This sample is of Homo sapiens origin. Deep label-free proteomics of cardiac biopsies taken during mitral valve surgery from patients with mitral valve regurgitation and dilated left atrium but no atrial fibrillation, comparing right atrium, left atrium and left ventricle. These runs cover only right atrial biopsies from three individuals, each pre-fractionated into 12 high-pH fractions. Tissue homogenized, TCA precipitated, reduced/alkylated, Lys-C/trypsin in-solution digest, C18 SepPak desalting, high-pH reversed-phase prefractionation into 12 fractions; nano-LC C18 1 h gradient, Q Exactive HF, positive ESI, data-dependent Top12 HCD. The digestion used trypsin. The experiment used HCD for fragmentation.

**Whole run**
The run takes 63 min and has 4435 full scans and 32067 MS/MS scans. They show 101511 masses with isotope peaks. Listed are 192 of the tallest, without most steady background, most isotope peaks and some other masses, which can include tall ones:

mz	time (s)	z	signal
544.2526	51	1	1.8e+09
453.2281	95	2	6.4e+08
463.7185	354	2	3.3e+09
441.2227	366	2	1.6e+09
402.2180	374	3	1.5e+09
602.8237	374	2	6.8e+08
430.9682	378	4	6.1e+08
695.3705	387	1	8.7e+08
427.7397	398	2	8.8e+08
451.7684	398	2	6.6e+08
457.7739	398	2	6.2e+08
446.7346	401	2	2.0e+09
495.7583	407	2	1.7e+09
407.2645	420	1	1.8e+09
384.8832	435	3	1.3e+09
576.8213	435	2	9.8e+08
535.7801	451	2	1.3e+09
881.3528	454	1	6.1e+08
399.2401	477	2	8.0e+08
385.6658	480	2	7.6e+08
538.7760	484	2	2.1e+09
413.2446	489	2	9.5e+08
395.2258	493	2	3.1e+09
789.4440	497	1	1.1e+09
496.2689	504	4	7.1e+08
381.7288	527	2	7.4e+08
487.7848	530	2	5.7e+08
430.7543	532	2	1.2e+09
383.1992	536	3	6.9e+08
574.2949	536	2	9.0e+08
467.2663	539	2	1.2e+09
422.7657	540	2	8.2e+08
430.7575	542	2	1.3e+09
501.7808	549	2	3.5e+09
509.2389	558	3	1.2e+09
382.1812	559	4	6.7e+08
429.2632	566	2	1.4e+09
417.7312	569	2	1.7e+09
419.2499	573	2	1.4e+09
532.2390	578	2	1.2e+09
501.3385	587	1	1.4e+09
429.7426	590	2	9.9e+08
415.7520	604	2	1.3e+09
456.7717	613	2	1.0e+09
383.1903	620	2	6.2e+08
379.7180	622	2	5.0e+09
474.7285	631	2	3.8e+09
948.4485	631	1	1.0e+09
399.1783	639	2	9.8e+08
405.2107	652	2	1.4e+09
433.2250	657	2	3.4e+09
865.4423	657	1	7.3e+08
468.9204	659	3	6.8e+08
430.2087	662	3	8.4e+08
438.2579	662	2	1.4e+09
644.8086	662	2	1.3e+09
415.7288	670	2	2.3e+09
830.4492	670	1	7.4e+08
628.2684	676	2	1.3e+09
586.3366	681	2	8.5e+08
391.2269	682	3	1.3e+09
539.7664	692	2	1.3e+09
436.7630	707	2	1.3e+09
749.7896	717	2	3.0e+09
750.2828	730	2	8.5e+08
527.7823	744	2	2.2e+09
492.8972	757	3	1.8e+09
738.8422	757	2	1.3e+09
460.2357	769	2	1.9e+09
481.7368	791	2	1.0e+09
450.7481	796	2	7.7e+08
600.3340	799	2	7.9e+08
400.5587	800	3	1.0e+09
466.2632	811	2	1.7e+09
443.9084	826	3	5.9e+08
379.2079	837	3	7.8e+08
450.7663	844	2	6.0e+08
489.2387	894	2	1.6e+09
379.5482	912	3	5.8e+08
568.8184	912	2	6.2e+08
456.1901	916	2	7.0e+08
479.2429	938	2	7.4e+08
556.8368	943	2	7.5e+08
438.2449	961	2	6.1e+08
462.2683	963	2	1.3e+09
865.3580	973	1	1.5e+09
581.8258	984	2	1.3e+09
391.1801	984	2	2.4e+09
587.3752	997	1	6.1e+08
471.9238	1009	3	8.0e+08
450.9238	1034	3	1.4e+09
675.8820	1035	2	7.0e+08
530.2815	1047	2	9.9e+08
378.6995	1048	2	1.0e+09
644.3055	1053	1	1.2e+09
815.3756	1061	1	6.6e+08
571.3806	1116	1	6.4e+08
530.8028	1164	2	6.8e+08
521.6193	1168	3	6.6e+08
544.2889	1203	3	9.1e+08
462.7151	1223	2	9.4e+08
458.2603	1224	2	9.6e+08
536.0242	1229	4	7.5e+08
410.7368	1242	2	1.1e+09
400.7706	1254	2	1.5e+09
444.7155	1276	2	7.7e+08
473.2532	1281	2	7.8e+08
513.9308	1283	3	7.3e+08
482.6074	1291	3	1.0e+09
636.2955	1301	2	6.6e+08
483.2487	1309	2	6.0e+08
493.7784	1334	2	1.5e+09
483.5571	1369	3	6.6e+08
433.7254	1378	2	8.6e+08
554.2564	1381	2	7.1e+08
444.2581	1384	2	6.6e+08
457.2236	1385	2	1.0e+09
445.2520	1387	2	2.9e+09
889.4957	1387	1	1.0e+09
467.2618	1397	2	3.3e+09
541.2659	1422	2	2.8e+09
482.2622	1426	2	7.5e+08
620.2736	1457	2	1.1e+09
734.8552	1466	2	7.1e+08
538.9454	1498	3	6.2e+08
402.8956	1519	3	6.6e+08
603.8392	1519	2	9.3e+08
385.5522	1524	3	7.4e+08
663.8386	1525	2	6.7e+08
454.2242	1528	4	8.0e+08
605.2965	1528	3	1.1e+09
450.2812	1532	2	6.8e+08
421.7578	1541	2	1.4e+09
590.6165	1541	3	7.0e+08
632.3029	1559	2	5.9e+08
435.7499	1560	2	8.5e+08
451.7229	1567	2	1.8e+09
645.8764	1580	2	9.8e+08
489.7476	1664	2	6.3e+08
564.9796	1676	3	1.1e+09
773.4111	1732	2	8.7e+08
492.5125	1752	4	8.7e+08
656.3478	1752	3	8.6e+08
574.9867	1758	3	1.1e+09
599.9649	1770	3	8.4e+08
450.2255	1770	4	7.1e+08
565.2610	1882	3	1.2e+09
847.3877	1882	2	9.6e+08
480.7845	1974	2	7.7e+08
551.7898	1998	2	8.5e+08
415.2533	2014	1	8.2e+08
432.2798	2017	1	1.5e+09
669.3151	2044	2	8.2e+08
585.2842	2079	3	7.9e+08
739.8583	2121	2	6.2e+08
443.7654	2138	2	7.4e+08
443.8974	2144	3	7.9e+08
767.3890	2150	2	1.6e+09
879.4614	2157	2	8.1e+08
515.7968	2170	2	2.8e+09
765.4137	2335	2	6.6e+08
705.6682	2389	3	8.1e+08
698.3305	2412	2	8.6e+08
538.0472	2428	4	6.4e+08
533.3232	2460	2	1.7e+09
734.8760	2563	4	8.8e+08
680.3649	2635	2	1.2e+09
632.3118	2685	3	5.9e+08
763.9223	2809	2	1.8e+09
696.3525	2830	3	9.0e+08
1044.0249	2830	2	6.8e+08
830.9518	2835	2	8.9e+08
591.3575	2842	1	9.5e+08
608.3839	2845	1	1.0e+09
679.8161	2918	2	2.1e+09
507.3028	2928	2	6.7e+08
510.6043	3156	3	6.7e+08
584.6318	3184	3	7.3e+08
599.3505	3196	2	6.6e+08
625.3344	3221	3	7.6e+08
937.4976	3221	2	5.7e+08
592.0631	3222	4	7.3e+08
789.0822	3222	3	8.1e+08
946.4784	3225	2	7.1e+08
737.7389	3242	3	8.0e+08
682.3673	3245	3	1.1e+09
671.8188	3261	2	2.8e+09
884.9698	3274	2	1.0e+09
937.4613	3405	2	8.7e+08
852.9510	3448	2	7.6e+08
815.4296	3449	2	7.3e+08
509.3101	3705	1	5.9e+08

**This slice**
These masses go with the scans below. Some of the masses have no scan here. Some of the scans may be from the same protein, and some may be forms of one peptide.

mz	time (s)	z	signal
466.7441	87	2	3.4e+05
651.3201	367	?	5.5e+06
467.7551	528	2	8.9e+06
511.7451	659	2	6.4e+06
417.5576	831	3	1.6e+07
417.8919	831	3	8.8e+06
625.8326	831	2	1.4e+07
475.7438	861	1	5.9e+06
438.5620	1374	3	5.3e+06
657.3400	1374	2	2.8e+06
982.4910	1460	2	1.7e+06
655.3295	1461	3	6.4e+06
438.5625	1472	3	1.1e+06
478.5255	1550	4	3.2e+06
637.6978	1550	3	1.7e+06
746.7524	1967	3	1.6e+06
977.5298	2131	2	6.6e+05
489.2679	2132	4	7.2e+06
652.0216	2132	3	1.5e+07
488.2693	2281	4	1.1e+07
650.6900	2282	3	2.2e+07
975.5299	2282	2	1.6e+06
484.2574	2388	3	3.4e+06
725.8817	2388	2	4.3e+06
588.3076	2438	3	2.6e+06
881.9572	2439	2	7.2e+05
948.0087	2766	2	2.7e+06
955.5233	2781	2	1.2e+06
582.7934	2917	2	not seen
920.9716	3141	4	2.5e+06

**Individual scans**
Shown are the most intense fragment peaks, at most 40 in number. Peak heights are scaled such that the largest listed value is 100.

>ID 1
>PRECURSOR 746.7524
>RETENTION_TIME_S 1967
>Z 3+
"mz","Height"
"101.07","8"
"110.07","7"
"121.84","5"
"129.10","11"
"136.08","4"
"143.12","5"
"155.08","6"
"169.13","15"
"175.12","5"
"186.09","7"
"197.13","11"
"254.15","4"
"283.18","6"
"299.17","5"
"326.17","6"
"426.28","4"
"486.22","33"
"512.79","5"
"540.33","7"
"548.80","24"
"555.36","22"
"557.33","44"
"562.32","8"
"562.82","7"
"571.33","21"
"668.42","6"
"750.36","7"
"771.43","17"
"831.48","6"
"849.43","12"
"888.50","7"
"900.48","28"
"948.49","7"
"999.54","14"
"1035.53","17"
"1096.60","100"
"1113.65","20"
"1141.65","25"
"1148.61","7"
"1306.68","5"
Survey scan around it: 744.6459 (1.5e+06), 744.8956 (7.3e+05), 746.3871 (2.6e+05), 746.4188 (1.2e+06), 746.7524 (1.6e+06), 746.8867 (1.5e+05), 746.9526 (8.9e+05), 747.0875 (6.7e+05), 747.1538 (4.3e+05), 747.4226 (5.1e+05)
Ion assignments:
175.12 y1
555.36 y5
771.43 y7
900.48 y8
999.54 y9
1096.60 y10
548.80 y10++
426.28 b4
540.33 b5
668.42 b6
831.48 b7
888.50 b8
1141.65 b11
571.33 b11++
512.79 b10-H2O++
562.32 b11-H2O++
562.82 b11-NH3++
1113.65 a11
155.08 int. GP
169.13 int. VP-CO
197.13 int. VP
254.15 int. PGV
326.17 int. PVE
136.08 imm Y
What it could be:
  VRAVNKYGPGVPVESEPIVAR selected as M+1 99%
Source protein: Titin (TTN, Q8WZ42)

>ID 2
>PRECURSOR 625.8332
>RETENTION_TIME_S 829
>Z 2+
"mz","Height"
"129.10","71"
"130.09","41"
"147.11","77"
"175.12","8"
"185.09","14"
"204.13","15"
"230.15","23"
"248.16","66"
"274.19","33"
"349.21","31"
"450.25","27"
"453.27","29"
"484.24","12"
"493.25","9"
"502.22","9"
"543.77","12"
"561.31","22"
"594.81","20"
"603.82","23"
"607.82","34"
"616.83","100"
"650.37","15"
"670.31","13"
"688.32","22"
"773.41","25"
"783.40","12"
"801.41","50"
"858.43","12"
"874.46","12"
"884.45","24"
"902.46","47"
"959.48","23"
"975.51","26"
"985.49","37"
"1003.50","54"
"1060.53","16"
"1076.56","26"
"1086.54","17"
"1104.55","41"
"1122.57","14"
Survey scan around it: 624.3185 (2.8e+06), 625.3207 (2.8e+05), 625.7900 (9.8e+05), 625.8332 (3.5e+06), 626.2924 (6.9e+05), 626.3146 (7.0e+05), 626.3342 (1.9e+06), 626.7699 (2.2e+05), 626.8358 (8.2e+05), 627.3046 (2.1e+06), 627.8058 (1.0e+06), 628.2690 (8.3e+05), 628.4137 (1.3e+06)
Ion assignments:
147.11 y1
248.16 y2
349.21 y3
450.25 y4
650.37 y6
453.27 y8++
561.31 y10++
502.22 b4
688.32 b6
801.41 b7
902.46 b8
1003.50 b9
1104.55 b10
129.10 y1-H2O
130.09 y1-NH3
230.15 y2-H2O
670.31 b6-H2O
783.40 b7-H2O
884.45 b8-H2O
985.49 b9-H2O
493.25 b9-H2O++
1086.54 b10-H2O
543.77 b10-H2O++
773.41 a7
874.46 a8
975.51 a9
1076.56 a10
616.83 parent-H2O++
What it could be:
  ETDRVSITTTK 99%
Source protein: Titin (TTN, Q8WZ42)

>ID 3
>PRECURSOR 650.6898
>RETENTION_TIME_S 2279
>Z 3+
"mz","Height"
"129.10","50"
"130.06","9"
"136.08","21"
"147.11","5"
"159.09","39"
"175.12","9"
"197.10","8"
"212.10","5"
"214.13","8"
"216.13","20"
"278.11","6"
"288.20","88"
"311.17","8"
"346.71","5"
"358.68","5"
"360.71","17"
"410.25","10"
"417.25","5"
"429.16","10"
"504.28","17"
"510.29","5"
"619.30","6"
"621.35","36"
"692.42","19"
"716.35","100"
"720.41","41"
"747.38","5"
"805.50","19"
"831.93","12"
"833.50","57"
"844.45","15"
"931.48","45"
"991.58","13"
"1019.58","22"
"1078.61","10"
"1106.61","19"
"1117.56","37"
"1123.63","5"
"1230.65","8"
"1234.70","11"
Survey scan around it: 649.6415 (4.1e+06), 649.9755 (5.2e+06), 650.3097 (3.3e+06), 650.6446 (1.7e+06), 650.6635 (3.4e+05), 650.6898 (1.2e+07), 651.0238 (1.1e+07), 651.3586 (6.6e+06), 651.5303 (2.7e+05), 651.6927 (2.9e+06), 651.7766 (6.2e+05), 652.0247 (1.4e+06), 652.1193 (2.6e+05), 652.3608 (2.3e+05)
Ion assignments:
175.12 y1
288.20 y2
504.28 y4
619.30 y5
716.35 y6
358.68 y6++
844.45 y7
931.48 y8
1117.56 y9
1230.65 y10
214.13 b2
410.25 b4
621.35 b6
311.17 b6++
720.41 b7
360.71 b7++
833.50 b8
417.25 b8++
1019.58 b9
510.29 b9++
1106.61 b10
1234.70 b11
831.93 b15++
197.10 b2-NH3
692.42 a7
805.50 a8
991.58 a9
1078.61 a10
212.10 int. PN
216.13 int. SK
429.16 int. PDTD
159.09 imm W
What it could be:
  GRPVPNVLWSKPDTDLR 99%
Source protein: Titin (TTN, Q8WZ42)

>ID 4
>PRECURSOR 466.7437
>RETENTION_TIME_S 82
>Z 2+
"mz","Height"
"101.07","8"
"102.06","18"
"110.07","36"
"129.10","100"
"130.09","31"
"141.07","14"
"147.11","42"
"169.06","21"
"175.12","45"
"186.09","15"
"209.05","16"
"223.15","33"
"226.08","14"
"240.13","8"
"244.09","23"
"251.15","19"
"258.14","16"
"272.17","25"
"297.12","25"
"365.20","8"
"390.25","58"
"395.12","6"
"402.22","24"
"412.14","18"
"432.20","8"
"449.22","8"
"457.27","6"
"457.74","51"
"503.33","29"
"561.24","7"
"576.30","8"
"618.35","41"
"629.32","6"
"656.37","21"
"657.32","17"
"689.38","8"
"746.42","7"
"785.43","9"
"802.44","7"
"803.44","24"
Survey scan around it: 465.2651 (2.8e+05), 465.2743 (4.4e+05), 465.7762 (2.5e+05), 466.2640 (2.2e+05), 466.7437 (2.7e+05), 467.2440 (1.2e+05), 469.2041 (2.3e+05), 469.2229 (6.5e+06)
Ion assignments:
175.12 y1
390.25 y3
503.33 y4
618.35 y5
746.42 y6
803.44 y7
402.22 y7++
365.20 y6-NH3++
785.43 y7-H2O
169.06 b2-H2O
297.12 b3-H2O
412.14 b4-H2O
102.06 a1
457.74 parent-H2O++
186.09 int. GQ
244.09 int. QD
101.07 imm Q
What it could be:
  EGQDISKR 99%
Source protein: Titin (TTN, Q8WZ42)

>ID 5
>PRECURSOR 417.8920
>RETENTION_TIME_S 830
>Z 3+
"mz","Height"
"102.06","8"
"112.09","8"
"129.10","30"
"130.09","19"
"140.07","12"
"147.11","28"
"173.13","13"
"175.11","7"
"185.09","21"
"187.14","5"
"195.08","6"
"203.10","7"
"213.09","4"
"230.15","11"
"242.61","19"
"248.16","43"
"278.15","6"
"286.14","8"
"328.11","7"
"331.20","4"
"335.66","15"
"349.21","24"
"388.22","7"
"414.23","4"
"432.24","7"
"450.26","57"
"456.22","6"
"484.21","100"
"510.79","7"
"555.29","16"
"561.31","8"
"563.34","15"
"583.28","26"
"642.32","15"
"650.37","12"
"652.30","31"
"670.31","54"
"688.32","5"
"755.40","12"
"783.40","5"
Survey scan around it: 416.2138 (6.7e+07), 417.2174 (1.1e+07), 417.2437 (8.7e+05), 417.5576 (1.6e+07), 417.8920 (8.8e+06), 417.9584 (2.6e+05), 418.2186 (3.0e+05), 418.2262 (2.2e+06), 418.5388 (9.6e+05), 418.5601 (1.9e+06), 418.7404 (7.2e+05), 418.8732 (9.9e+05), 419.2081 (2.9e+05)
Ion assignments:
147.11 y1
248.16 y2
349.21 y3
175.11 y3++
450.26 y4
563.34 y5
650.37 y6
510.79 y9++
561.31 y10++
688.32 b6
129.10 y1-H2O
130.09 y1-NH3
230.15 y2-H2O
331.20 y3-H2O
432.24 y4-H2O
213.09 b2-H2O
328.11 b3-H2O
484.21 b4-H2O
242.61 b4-H2O++
583.28 b5-H2O
670.31 b6-H2O
335.66 b6-H2O++
783.40 b7-H2O
102.06 a1
203.10 a2
112.09 imm R-NH3
What it could be:
  ETDRVSITTTK selected as M+1 99%
Source protein: Titin (TTN, Q8WZ42)

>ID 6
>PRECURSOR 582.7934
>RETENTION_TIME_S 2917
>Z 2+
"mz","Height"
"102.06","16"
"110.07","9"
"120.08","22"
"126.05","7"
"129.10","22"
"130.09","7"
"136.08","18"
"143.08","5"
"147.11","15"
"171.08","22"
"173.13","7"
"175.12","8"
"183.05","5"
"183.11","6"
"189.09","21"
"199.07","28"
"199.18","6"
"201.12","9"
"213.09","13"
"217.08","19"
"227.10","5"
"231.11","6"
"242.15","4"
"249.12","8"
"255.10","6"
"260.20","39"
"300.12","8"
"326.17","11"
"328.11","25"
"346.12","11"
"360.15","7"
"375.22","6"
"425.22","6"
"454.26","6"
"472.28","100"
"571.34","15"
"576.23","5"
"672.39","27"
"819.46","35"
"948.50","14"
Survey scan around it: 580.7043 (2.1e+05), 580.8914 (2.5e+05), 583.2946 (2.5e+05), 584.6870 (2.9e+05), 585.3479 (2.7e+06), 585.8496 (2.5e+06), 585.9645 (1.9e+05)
Ion assignments:
147.11 y1
260.20 y2
375.22 y3
472.28 y4
571.34 y5
672.39 y6
819.46 y7
948.50 y8
217.08 b2
346.12 b3
129.10 y1-H2O
130.09 y1-NH3
454.26 y4-H2O
199.07 b2-H2O
328.11 b3-H2O
576.23 b5-H2O
189.09 a2
173.13 int. TV-CO
183.11 int. TV-H2O
201.12 int. TV
213.09 int. PD
231.11 int. FT-H2O
249.12 int. FT
326.17 int. PDL
102.06 imm E
120.08 imm F
What it could be:
  N(deam)TEFTVPDLK 98%
Source protein: Titin (TTN, Q8WZ42)

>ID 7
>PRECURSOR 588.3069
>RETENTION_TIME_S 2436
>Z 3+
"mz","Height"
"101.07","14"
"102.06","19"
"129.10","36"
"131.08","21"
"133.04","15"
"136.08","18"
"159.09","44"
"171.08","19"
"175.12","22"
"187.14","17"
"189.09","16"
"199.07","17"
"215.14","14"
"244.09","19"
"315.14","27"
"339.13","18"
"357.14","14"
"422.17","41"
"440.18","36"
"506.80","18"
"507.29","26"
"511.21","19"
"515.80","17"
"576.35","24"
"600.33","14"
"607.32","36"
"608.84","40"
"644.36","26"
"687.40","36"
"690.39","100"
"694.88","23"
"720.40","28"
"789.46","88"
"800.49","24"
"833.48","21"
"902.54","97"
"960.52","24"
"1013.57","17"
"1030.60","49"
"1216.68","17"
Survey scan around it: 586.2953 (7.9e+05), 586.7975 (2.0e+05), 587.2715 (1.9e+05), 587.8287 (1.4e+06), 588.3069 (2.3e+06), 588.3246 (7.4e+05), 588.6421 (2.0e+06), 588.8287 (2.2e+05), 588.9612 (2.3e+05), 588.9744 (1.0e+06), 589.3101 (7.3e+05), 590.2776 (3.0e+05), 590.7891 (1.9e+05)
Ion assignments:
175.12 y1
576.35 y5
690.39 y6
789.46 y7
902.54 y8
1030.60 y9
515.80 y9++
1216.68 y10
608.84 y10++
644.36 y11++
694.88 y12++
1013.57 y9-NH3
506.80 y9-H2O++
507.29 y9-NH3++
600.33 y10-NH3++
199.07 b2-H2O
357.14 b4-H2O
102.06 a1
189.09 a2
315.14 int. WQ
101.07 imm Q
159.09 imm W
What it could be:
  ESGTTAWQLVNSSVKR 99%
Source protein: Titin (TTN, Q8WZ42)

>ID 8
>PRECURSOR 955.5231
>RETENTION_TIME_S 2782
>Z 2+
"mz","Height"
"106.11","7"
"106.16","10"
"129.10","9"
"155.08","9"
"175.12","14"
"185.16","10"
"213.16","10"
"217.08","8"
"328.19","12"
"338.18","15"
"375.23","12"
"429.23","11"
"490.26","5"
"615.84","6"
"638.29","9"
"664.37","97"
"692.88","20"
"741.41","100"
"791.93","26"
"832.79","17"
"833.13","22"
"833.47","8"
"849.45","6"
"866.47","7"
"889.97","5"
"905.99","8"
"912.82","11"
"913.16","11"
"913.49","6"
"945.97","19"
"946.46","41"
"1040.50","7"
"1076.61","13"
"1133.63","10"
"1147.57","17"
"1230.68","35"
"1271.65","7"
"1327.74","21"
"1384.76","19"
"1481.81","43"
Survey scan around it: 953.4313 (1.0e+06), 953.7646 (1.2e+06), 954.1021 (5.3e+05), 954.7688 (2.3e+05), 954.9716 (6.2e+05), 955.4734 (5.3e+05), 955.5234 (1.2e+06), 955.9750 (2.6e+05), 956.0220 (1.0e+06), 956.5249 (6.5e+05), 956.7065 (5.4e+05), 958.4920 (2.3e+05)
Ion assignments:
175.12 y1
375.23 y3
490.26 y4
866.47 y7
1076.61 y9
1133.63 y10
1230.68 y11
615.84 y11++
1327.74 y12
664.37 y12++
1384.76 y13
692.88 y13++
1481.81 y14
741.41 y14++
791.93 y15++
849.45 y16++
905.99 y17++
213.16 b2
328.19 b3
429.23 b4
185.16 a2
155.08 int. PG
217.08 int. DT
What it could be:
  VLDTPGPPGPITFKDVTR 99%
Source protein: Titin (TTN, Q8WZ42)

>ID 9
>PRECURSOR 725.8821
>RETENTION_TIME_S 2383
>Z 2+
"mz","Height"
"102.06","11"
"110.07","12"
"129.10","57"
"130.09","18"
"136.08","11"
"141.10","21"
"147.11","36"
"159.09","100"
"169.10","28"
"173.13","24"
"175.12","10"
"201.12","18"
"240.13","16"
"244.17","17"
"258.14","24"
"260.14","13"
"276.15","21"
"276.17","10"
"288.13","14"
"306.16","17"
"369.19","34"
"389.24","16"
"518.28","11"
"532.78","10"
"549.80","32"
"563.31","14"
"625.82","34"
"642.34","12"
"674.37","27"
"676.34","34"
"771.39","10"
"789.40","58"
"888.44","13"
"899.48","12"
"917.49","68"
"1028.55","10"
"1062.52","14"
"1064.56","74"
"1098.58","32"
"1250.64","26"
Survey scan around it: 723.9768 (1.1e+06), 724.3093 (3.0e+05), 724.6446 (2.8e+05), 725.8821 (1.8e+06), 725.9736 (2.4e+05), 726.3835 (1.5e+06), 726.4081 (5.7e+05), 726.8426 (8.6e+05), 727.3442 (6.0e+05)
Ion assignments:
147.11 y1
276.15 y2
389.24 y3
518.28 y4
674.37 y6
789.40 y7
917.49 y8
1064.56 y9
532.78 y9++
1250.64 y10
625.82 y10++
676.34 y11++
201.12 b2
1062.52 b9
129.10 y1-H2O
130.09 y1-NH3
258.14 y2-H2O
771.39 y7-H2O
899.48 y8-H2O
369.19 b3-H2O
173.13 a2
260.14 int. TW-CO
276.17 int. FK
288.13 int. TW
102.06 imm E
159.09 imm W
What it could be:
  VTWFKDGVEIEK 99%
Source protein: Titin (TTN, Q8WZ42)

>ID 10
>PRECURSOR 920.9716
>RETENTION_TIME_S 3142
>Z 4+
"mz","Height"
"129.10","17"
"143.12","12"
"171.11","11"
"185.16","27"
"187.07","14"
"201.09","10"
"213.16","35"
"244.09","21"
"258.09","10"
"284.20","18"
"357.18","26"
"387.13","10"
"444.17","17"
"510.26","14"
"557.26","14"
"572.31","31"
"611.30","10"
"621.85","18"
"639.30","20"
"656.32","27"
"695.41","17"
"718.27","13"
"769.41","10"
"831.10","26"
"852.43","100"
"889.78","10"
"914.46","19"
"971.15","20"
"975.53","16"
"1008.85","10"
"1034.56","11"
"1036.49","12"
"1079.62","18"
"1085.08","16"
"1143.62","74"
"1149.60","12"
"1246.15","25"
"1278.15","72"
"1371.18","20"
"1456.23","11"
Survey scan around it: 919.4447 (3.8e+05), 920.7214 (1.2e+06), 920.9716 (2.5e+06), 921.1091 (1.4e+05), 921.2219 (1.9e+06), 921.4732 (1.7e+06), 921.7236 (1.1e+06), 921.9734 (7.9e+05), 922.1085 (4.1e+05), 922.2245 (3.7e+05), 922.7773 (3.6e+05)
Ion assignments:
975.53 y8
1143.62 y10
572.31 y10++
621.85 y11++
1034.56 y19++
1085.08 y20++
1149.60 y21++
1278.15 y23++
852.43 y23+++
1371.18 y25++
914.46 y25+++
1456.23 y27++
971.15 y27+++
1008.85 y28+++
213.16 b2
284.20 b3
656.32 b6
769.41 b7
129.10 y1-H2O
1079.62 y10-CH4SO
1246.15 y23-CH4SO++
510.26 b5-NH3
639.30 b6-NH3
185.16 a2
143.12 int. IG-CO
171.11 int. IG
187.07 int. GE
201.09 int. AE
244.09 int. EN
258.09 int. PC(cam)
357.18 int. NEI
387.13 int. EPC(cam)
444.17 int. AENE
718.27 int. PC(cam)ETTE
What it could be:
  VLAENEIGIGEPC(cam)ETTEPVKAAEVPAPIRDLSM(ox)K selected as M+1 85%
Source protein: Titin (TTN, Q8WZ42)

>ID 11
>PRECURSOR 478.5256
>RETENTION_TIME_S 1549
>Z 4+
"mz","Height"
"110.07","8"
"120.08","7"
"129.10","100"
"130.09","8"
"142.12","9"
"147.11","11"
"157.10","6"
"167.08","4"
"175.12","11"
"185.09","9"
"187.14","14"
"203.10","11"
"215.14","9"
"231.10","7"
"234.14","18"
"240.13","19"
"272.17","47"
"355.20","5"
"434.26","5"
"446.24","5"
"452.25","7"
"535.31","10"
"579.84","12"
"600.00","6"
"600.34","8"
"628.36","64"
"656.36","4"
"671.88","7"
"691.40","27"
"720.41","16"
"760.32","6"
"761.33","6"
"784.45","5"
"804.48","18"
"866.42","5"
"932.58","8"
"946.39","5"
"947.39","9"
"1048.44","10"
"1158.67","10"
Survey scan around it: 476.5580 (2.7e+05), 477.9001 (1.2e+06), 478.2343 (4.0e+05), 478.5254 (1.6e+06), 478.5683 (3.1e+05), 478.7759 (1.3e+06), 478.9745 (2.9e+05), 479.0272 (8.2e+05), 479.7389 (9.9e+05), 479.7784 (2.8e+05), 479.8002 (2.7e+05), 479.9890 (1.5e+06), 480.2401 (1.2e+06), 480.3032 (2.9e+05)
Ion assignments:
147.11 y1
234.14 y2
434.26 y4
535.31 y5
691.40 y7
804.48 y8
932.58 y9
1158.67 y11
579.84 y11++
628.36 y12++
671.88 y13++
720.41 y14++
784.45 y15++
600.00 y17+++
215.14 b2
656.36 b6
129.10 y1-H2O
130.09 y1-NH3
187.14 a2
157.10 int. GV
167.08 int. PS-H2O
185.09 int. PS
203.10 int. TE-CO
231.10 int. TE
355.20 int. EKP
452.25 int. PPEK
600.34 y17+++ M+1
What it could be:
  ITEKPSPPEKLGVTSISK 99%
Source protein: Titin (TTN, Q8WZ42)

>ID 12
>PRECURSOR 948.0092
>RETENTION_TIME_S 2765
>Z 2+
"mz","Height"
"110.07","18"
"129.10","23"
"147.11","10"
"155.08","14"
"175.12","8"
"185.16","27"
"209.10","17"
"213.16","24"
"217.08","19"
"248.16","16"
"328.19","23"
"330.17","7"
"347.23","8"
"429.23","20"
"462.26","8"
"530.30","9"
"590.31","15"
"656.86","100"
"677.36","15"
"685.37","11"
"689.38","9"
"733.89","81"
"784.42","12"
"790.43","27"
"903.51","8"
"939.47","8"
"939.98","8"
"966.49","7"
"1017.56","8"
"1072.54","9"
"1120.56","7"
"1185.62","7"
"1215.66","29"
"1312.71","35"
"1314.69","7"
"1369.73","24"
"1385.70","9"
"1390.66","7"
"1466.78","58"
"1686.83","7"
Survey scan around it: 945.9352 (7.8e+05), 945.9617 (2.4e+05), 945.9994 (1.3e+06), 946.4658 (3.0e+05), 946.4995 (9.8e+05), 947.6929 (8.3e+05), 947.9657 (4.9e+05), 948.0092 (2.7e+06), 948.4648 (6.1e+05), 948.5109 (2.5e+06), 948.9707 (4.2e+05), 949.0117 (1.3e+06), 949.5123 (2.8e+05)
Ion assignments:
147.11 y1
248.16 y2
347.23 y3
462.26 y4
590.31 y5
689.38 y6
790.43 y7
903.51 y8
1017.56 y9
1215.66 y11
1312.71 y12
656.86 y12++
1369.73 y13
685.37 y13++
1466.78 y14
733.89 y14++
784.42 y15++
213.16 b2
328.19 b3
429.23 b4
129.10 y1-H2O
185.16 a2
155.08 int. PG
217.08 int. DT
330.17 int. LDT
What it could be:
  VLDTPGPPTNITVQDVTK 99%
Source protein: Titin (TTN, Q8WZ42)

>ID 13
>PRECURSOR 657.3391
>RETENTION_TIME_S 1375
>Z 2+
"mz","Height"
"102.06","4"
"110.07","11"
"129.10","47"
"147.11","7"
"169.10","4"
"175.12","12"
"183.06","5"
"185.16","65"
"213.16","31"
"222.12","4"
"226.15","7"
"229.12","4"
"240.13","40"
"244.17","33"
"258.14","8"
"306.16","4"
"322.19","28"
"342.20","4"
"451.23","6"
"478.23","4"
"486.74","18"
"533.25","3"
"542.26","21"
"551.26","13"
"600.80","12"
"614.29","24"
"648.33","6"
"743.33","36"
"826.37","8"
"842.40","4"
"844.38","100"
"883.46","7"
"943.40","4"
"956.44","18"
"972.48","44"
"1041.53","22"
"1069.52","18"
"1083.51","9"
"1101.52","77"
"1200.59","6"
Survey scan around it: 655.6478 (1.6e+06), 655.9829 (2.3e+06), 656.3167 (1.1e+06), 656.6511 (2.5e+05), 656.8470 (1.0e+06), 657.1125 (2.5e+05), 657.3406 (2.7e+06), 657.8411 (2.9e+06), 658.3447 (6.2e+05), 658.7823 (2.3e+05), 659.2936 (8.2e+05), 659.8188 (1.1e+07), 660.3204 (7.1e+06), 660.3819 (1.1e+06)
Ion assignments:
175.12 y1
322.19 y2
451.23 y3
614.29 y4
743.33 y5
844.38 y6
972.48 y7
486.74 y7++
1101.52 y8
551.26 y8++
1200.59 y9
600.80 y9++
213.16 b2
342.20 b3
826.37 y6-H2O
478.23 y7-NH3++
1083.51 y8-H2O
542.26 y8-H2O++
185.16 a2
648.33 parent-H2O++
229.12 int. VE
240.13 int. EK-H2O
258.14 int. EK
102.06 imm E
What it could be:
  LVEKTEYEFR 99%
Source protein: Titin (TTN, Q8WZ42)

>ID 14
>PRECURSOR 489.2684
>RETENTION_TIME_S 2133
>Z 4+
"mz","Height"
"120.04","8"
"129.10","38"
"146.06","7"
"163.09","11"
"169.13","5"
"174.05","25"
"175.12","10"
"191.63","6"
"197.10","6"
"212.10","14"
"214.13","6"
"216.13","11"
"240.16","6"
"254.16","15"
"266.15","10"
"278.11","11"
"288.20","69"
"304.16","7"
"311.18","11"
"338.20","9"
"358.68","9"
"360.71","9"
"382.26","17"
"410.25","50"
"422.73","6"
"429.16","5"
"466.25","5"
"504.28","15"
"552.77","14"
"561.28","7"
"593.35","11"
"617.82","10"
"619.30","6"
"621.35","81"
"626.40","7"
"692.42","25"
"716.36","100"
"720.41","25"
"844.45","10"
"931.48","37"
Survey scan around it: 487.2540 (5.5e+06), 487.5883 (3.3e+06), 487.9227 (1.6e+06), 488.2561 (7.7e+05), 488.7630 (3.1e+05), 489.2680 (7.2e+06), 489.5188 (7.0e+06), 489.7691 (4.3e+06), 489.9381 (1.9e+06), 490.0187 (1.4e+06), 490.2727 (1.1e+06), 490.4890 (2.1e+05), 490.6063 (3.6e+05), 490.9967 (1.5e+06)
Relative to scan 3, the neutral mass is about 4.00 Da heavier. Shared peaks include that scan's y1, y2, y4, y5, y6, y6++, y7 and y8.
Ion assignments:
175.12 y1
288.20 y2
504.28 y4
619.30 y5
716.36 y6
358.68 y6++
844.45 y7
422.73 y7++
931.48 y8
466.25 y8++
561.28 y9++
617.82 y10++
214.13 b2
410.25 b4
254.16 b5++
621.35 b6
311.18 b6++
720.41 b7
360.71 b7++
552.77 y9-NH3++
197.10 b2-NH3
382.26 a4
593.35 a6
692.42 a7
212.10 int. PN
216.13 int. SK
278.11 int. W(kyn)S
304.16 int. LW(kyn)
429.16 int. PDTD
What it could be:
  GRPVPNVLW(kyn)SKPDTDLR 90%
Source protein: Titin (TTN, Q8WZ42)

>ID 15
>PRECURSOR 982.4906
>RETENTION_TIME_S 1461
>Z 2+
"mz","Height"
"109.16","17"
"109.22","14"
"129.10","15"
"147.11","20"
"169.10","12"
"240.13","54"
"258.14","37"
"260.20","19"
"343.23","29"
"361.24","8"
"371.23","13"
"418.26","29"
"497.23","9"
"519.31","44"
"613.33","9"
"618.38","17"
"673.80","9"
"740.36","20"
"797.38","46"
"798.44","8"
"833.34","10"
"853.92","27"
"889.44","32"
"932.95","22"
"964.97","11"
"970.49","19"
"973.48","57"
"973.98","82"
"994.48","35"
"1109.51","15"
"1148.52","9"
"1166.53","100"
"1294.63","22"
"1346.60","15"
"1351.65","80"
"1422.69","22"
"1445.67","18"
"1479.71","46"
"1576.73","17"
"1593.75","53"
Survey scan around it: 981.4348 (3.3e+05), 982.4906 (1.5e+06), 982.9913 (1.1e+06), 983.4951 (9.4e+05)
Ion assignments:
147.11 y1
260.20 y2
361.24 y3
418.26 y4
519.31 y5
618.38 y6
994.48 y9
1109.51 y10
1166.53 y11
1294.63 y12
1351.65 y13
1422.69 y14
1479.71 y15
740.36 y15++
1593.75 y16
797.38 y16++
853.92 y17++
889.44 y18++
932.95 y19++
258.14 b3
371.23 b4
613.33 b7
798.44 b9
970.49 b11
1346.60 b14
673.80 b14++
1445.67 b15
129.10 y1-H2O
343.23 y3-H2O
1148.52 y11-H2O
1576.73 y16-NH3
169.10 b2-H2O
240.13 b3-H2O
973.48 parent-H2O++
973.98 parent-NH3++
What it could be:
  VSAINGAGKGDSC(cam)EVTGTIK 99%
Source protein: Titin (TTN, Q8WZ42)

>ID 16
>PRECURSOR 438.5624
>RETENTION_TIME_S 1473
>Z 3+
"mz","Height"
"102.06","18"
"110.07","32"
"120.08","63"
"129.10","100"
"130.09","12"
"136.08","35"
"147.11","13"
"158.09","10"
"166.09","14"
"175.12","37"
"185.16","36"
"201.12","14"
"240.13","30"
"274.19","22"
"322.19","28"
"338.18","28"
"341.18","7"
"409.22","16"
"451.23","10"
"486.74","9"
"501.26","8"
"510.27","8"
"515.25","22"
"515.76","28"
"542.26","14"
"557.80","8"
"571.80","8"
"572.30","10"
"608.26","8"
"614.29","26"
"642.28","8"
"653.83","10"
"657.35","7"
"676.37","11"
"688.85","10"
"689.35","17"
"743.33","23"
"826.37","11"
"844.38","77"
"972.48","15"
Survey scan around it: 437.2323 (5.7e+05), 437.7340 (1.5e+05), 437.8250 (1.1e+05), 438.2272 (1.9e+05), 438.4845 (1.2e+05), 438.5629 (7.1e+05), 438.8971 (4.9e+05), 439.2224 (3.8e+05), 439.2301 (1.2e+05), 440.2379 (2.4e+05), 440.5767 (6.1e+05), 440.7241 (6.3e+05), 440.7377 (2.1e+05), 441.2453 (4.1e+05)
The same neutral mass as scan 13, in a different charge state, but 2 min later. The peaks in common include scan 13's y1, y2, y3, y4, y5, y6, y7 and y7++.
Ion assignments:
175.12 y1
322.19 y2
451.23 y3
614.29 y4
743.33 y5
844.38 y6
972.48 y7
486.74 y7++
158.09 y1-NH3
826.37 y6-H2O
542.26 y8-H2O++
185.16 a2
102.06 imm E
120.08 imm F
136.08 imm Y
What it could be:
  LVEKTEYEFR 99%
Source protein: Titin (TTN, Q8WZ42)

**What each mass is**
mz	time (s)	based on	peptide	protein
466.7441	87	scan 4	EGQDISKR	TTN
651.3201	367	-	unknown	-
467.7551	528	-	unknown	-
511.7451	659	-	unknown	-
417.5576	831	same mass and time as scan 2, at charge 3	ETDRVSITTTK	TTN
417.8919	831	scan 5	ETDRVSITTTK selected as M+1	TTN
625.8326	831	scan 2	ETDRVSITTTK	TTN
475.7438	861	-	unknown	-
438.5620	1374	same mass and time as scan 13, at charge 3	LVEKTEYEFR	TTN
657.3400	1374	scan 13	LVEKTEYEFR	TTN
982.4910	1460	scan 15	VSAINGAGKGDSC(cam)EVTGTIK	TTN
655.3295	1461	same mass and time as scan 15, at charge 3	VSAINGAGKGDSC(cam)EVTGTIK	TTN
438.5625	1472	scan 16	LVEKTEYEFR	TTN
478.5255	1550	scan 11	ITEKPSPPEKLGVTSISK	TTN
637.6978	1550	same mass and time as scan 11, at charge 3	ITEKPSPPEKLGVTSISK	TTN
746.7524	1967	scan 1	VRAVNKYGPGVPVESEPIVAR selected as M+1	TTN
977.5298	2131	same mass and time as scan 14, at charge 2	GRPVPNVLW(kyn)SKPDTDLR	TTN
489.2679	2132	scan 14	GRPVPNVLW(kyn)SKPDTDLR	TTN
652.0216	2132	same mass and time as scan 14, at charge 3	GRPVPNVLW(kyn)SKPDTDLR	TTN
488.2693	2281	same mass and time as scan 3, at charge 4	GRPVPNVLWSKPDTDLR	TTN
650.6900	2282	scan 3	GRPVPNVLWSKPDTDLR	TTN
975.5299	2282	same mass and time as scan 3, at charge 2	GRPVPNVLWSKPDTDLR	TTN
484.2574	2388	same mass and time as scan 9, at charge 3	VTWFKDGVEIEK	TTN
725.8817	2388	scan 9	VTWFKDGVEIEK	TTN
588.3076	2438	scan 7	ESGTTAWQLVNSSVKR	TTN
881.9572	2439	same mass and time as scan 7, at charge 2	ESGTTAWQLVNSSVKR	TTN
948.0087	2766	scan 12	VLDTPGPPTNITVQDVTK	TTN
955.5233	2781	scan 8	VLDTPGPPGPITFKDVTR	TTN
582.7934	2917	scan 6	N(deam)TEFTVPDLK	TTN
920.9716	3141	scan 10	VLAENEIGIGEPC(cam)ETTEPVKAAEVPAPIRDLSM(ox)K selected as M+1	TTN

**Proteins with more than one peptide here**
- Scans 1, 2, 3, 4, 5, 6, 7, 8, 9, 10, 11, 12, 13, 14, 15 and 16: 13 peptides of Titin (TTN, Q8WZ42). These scans cover residues 27139-27155, 27201-27218, 27298-27315, 28366-28399, 28917-28928, 29255-29274, 29372-29389, 29535-29544, 29617-29627, 29709-29724, 30141-30161, 30326-30335 and 31100-31107 of its 34350 residues.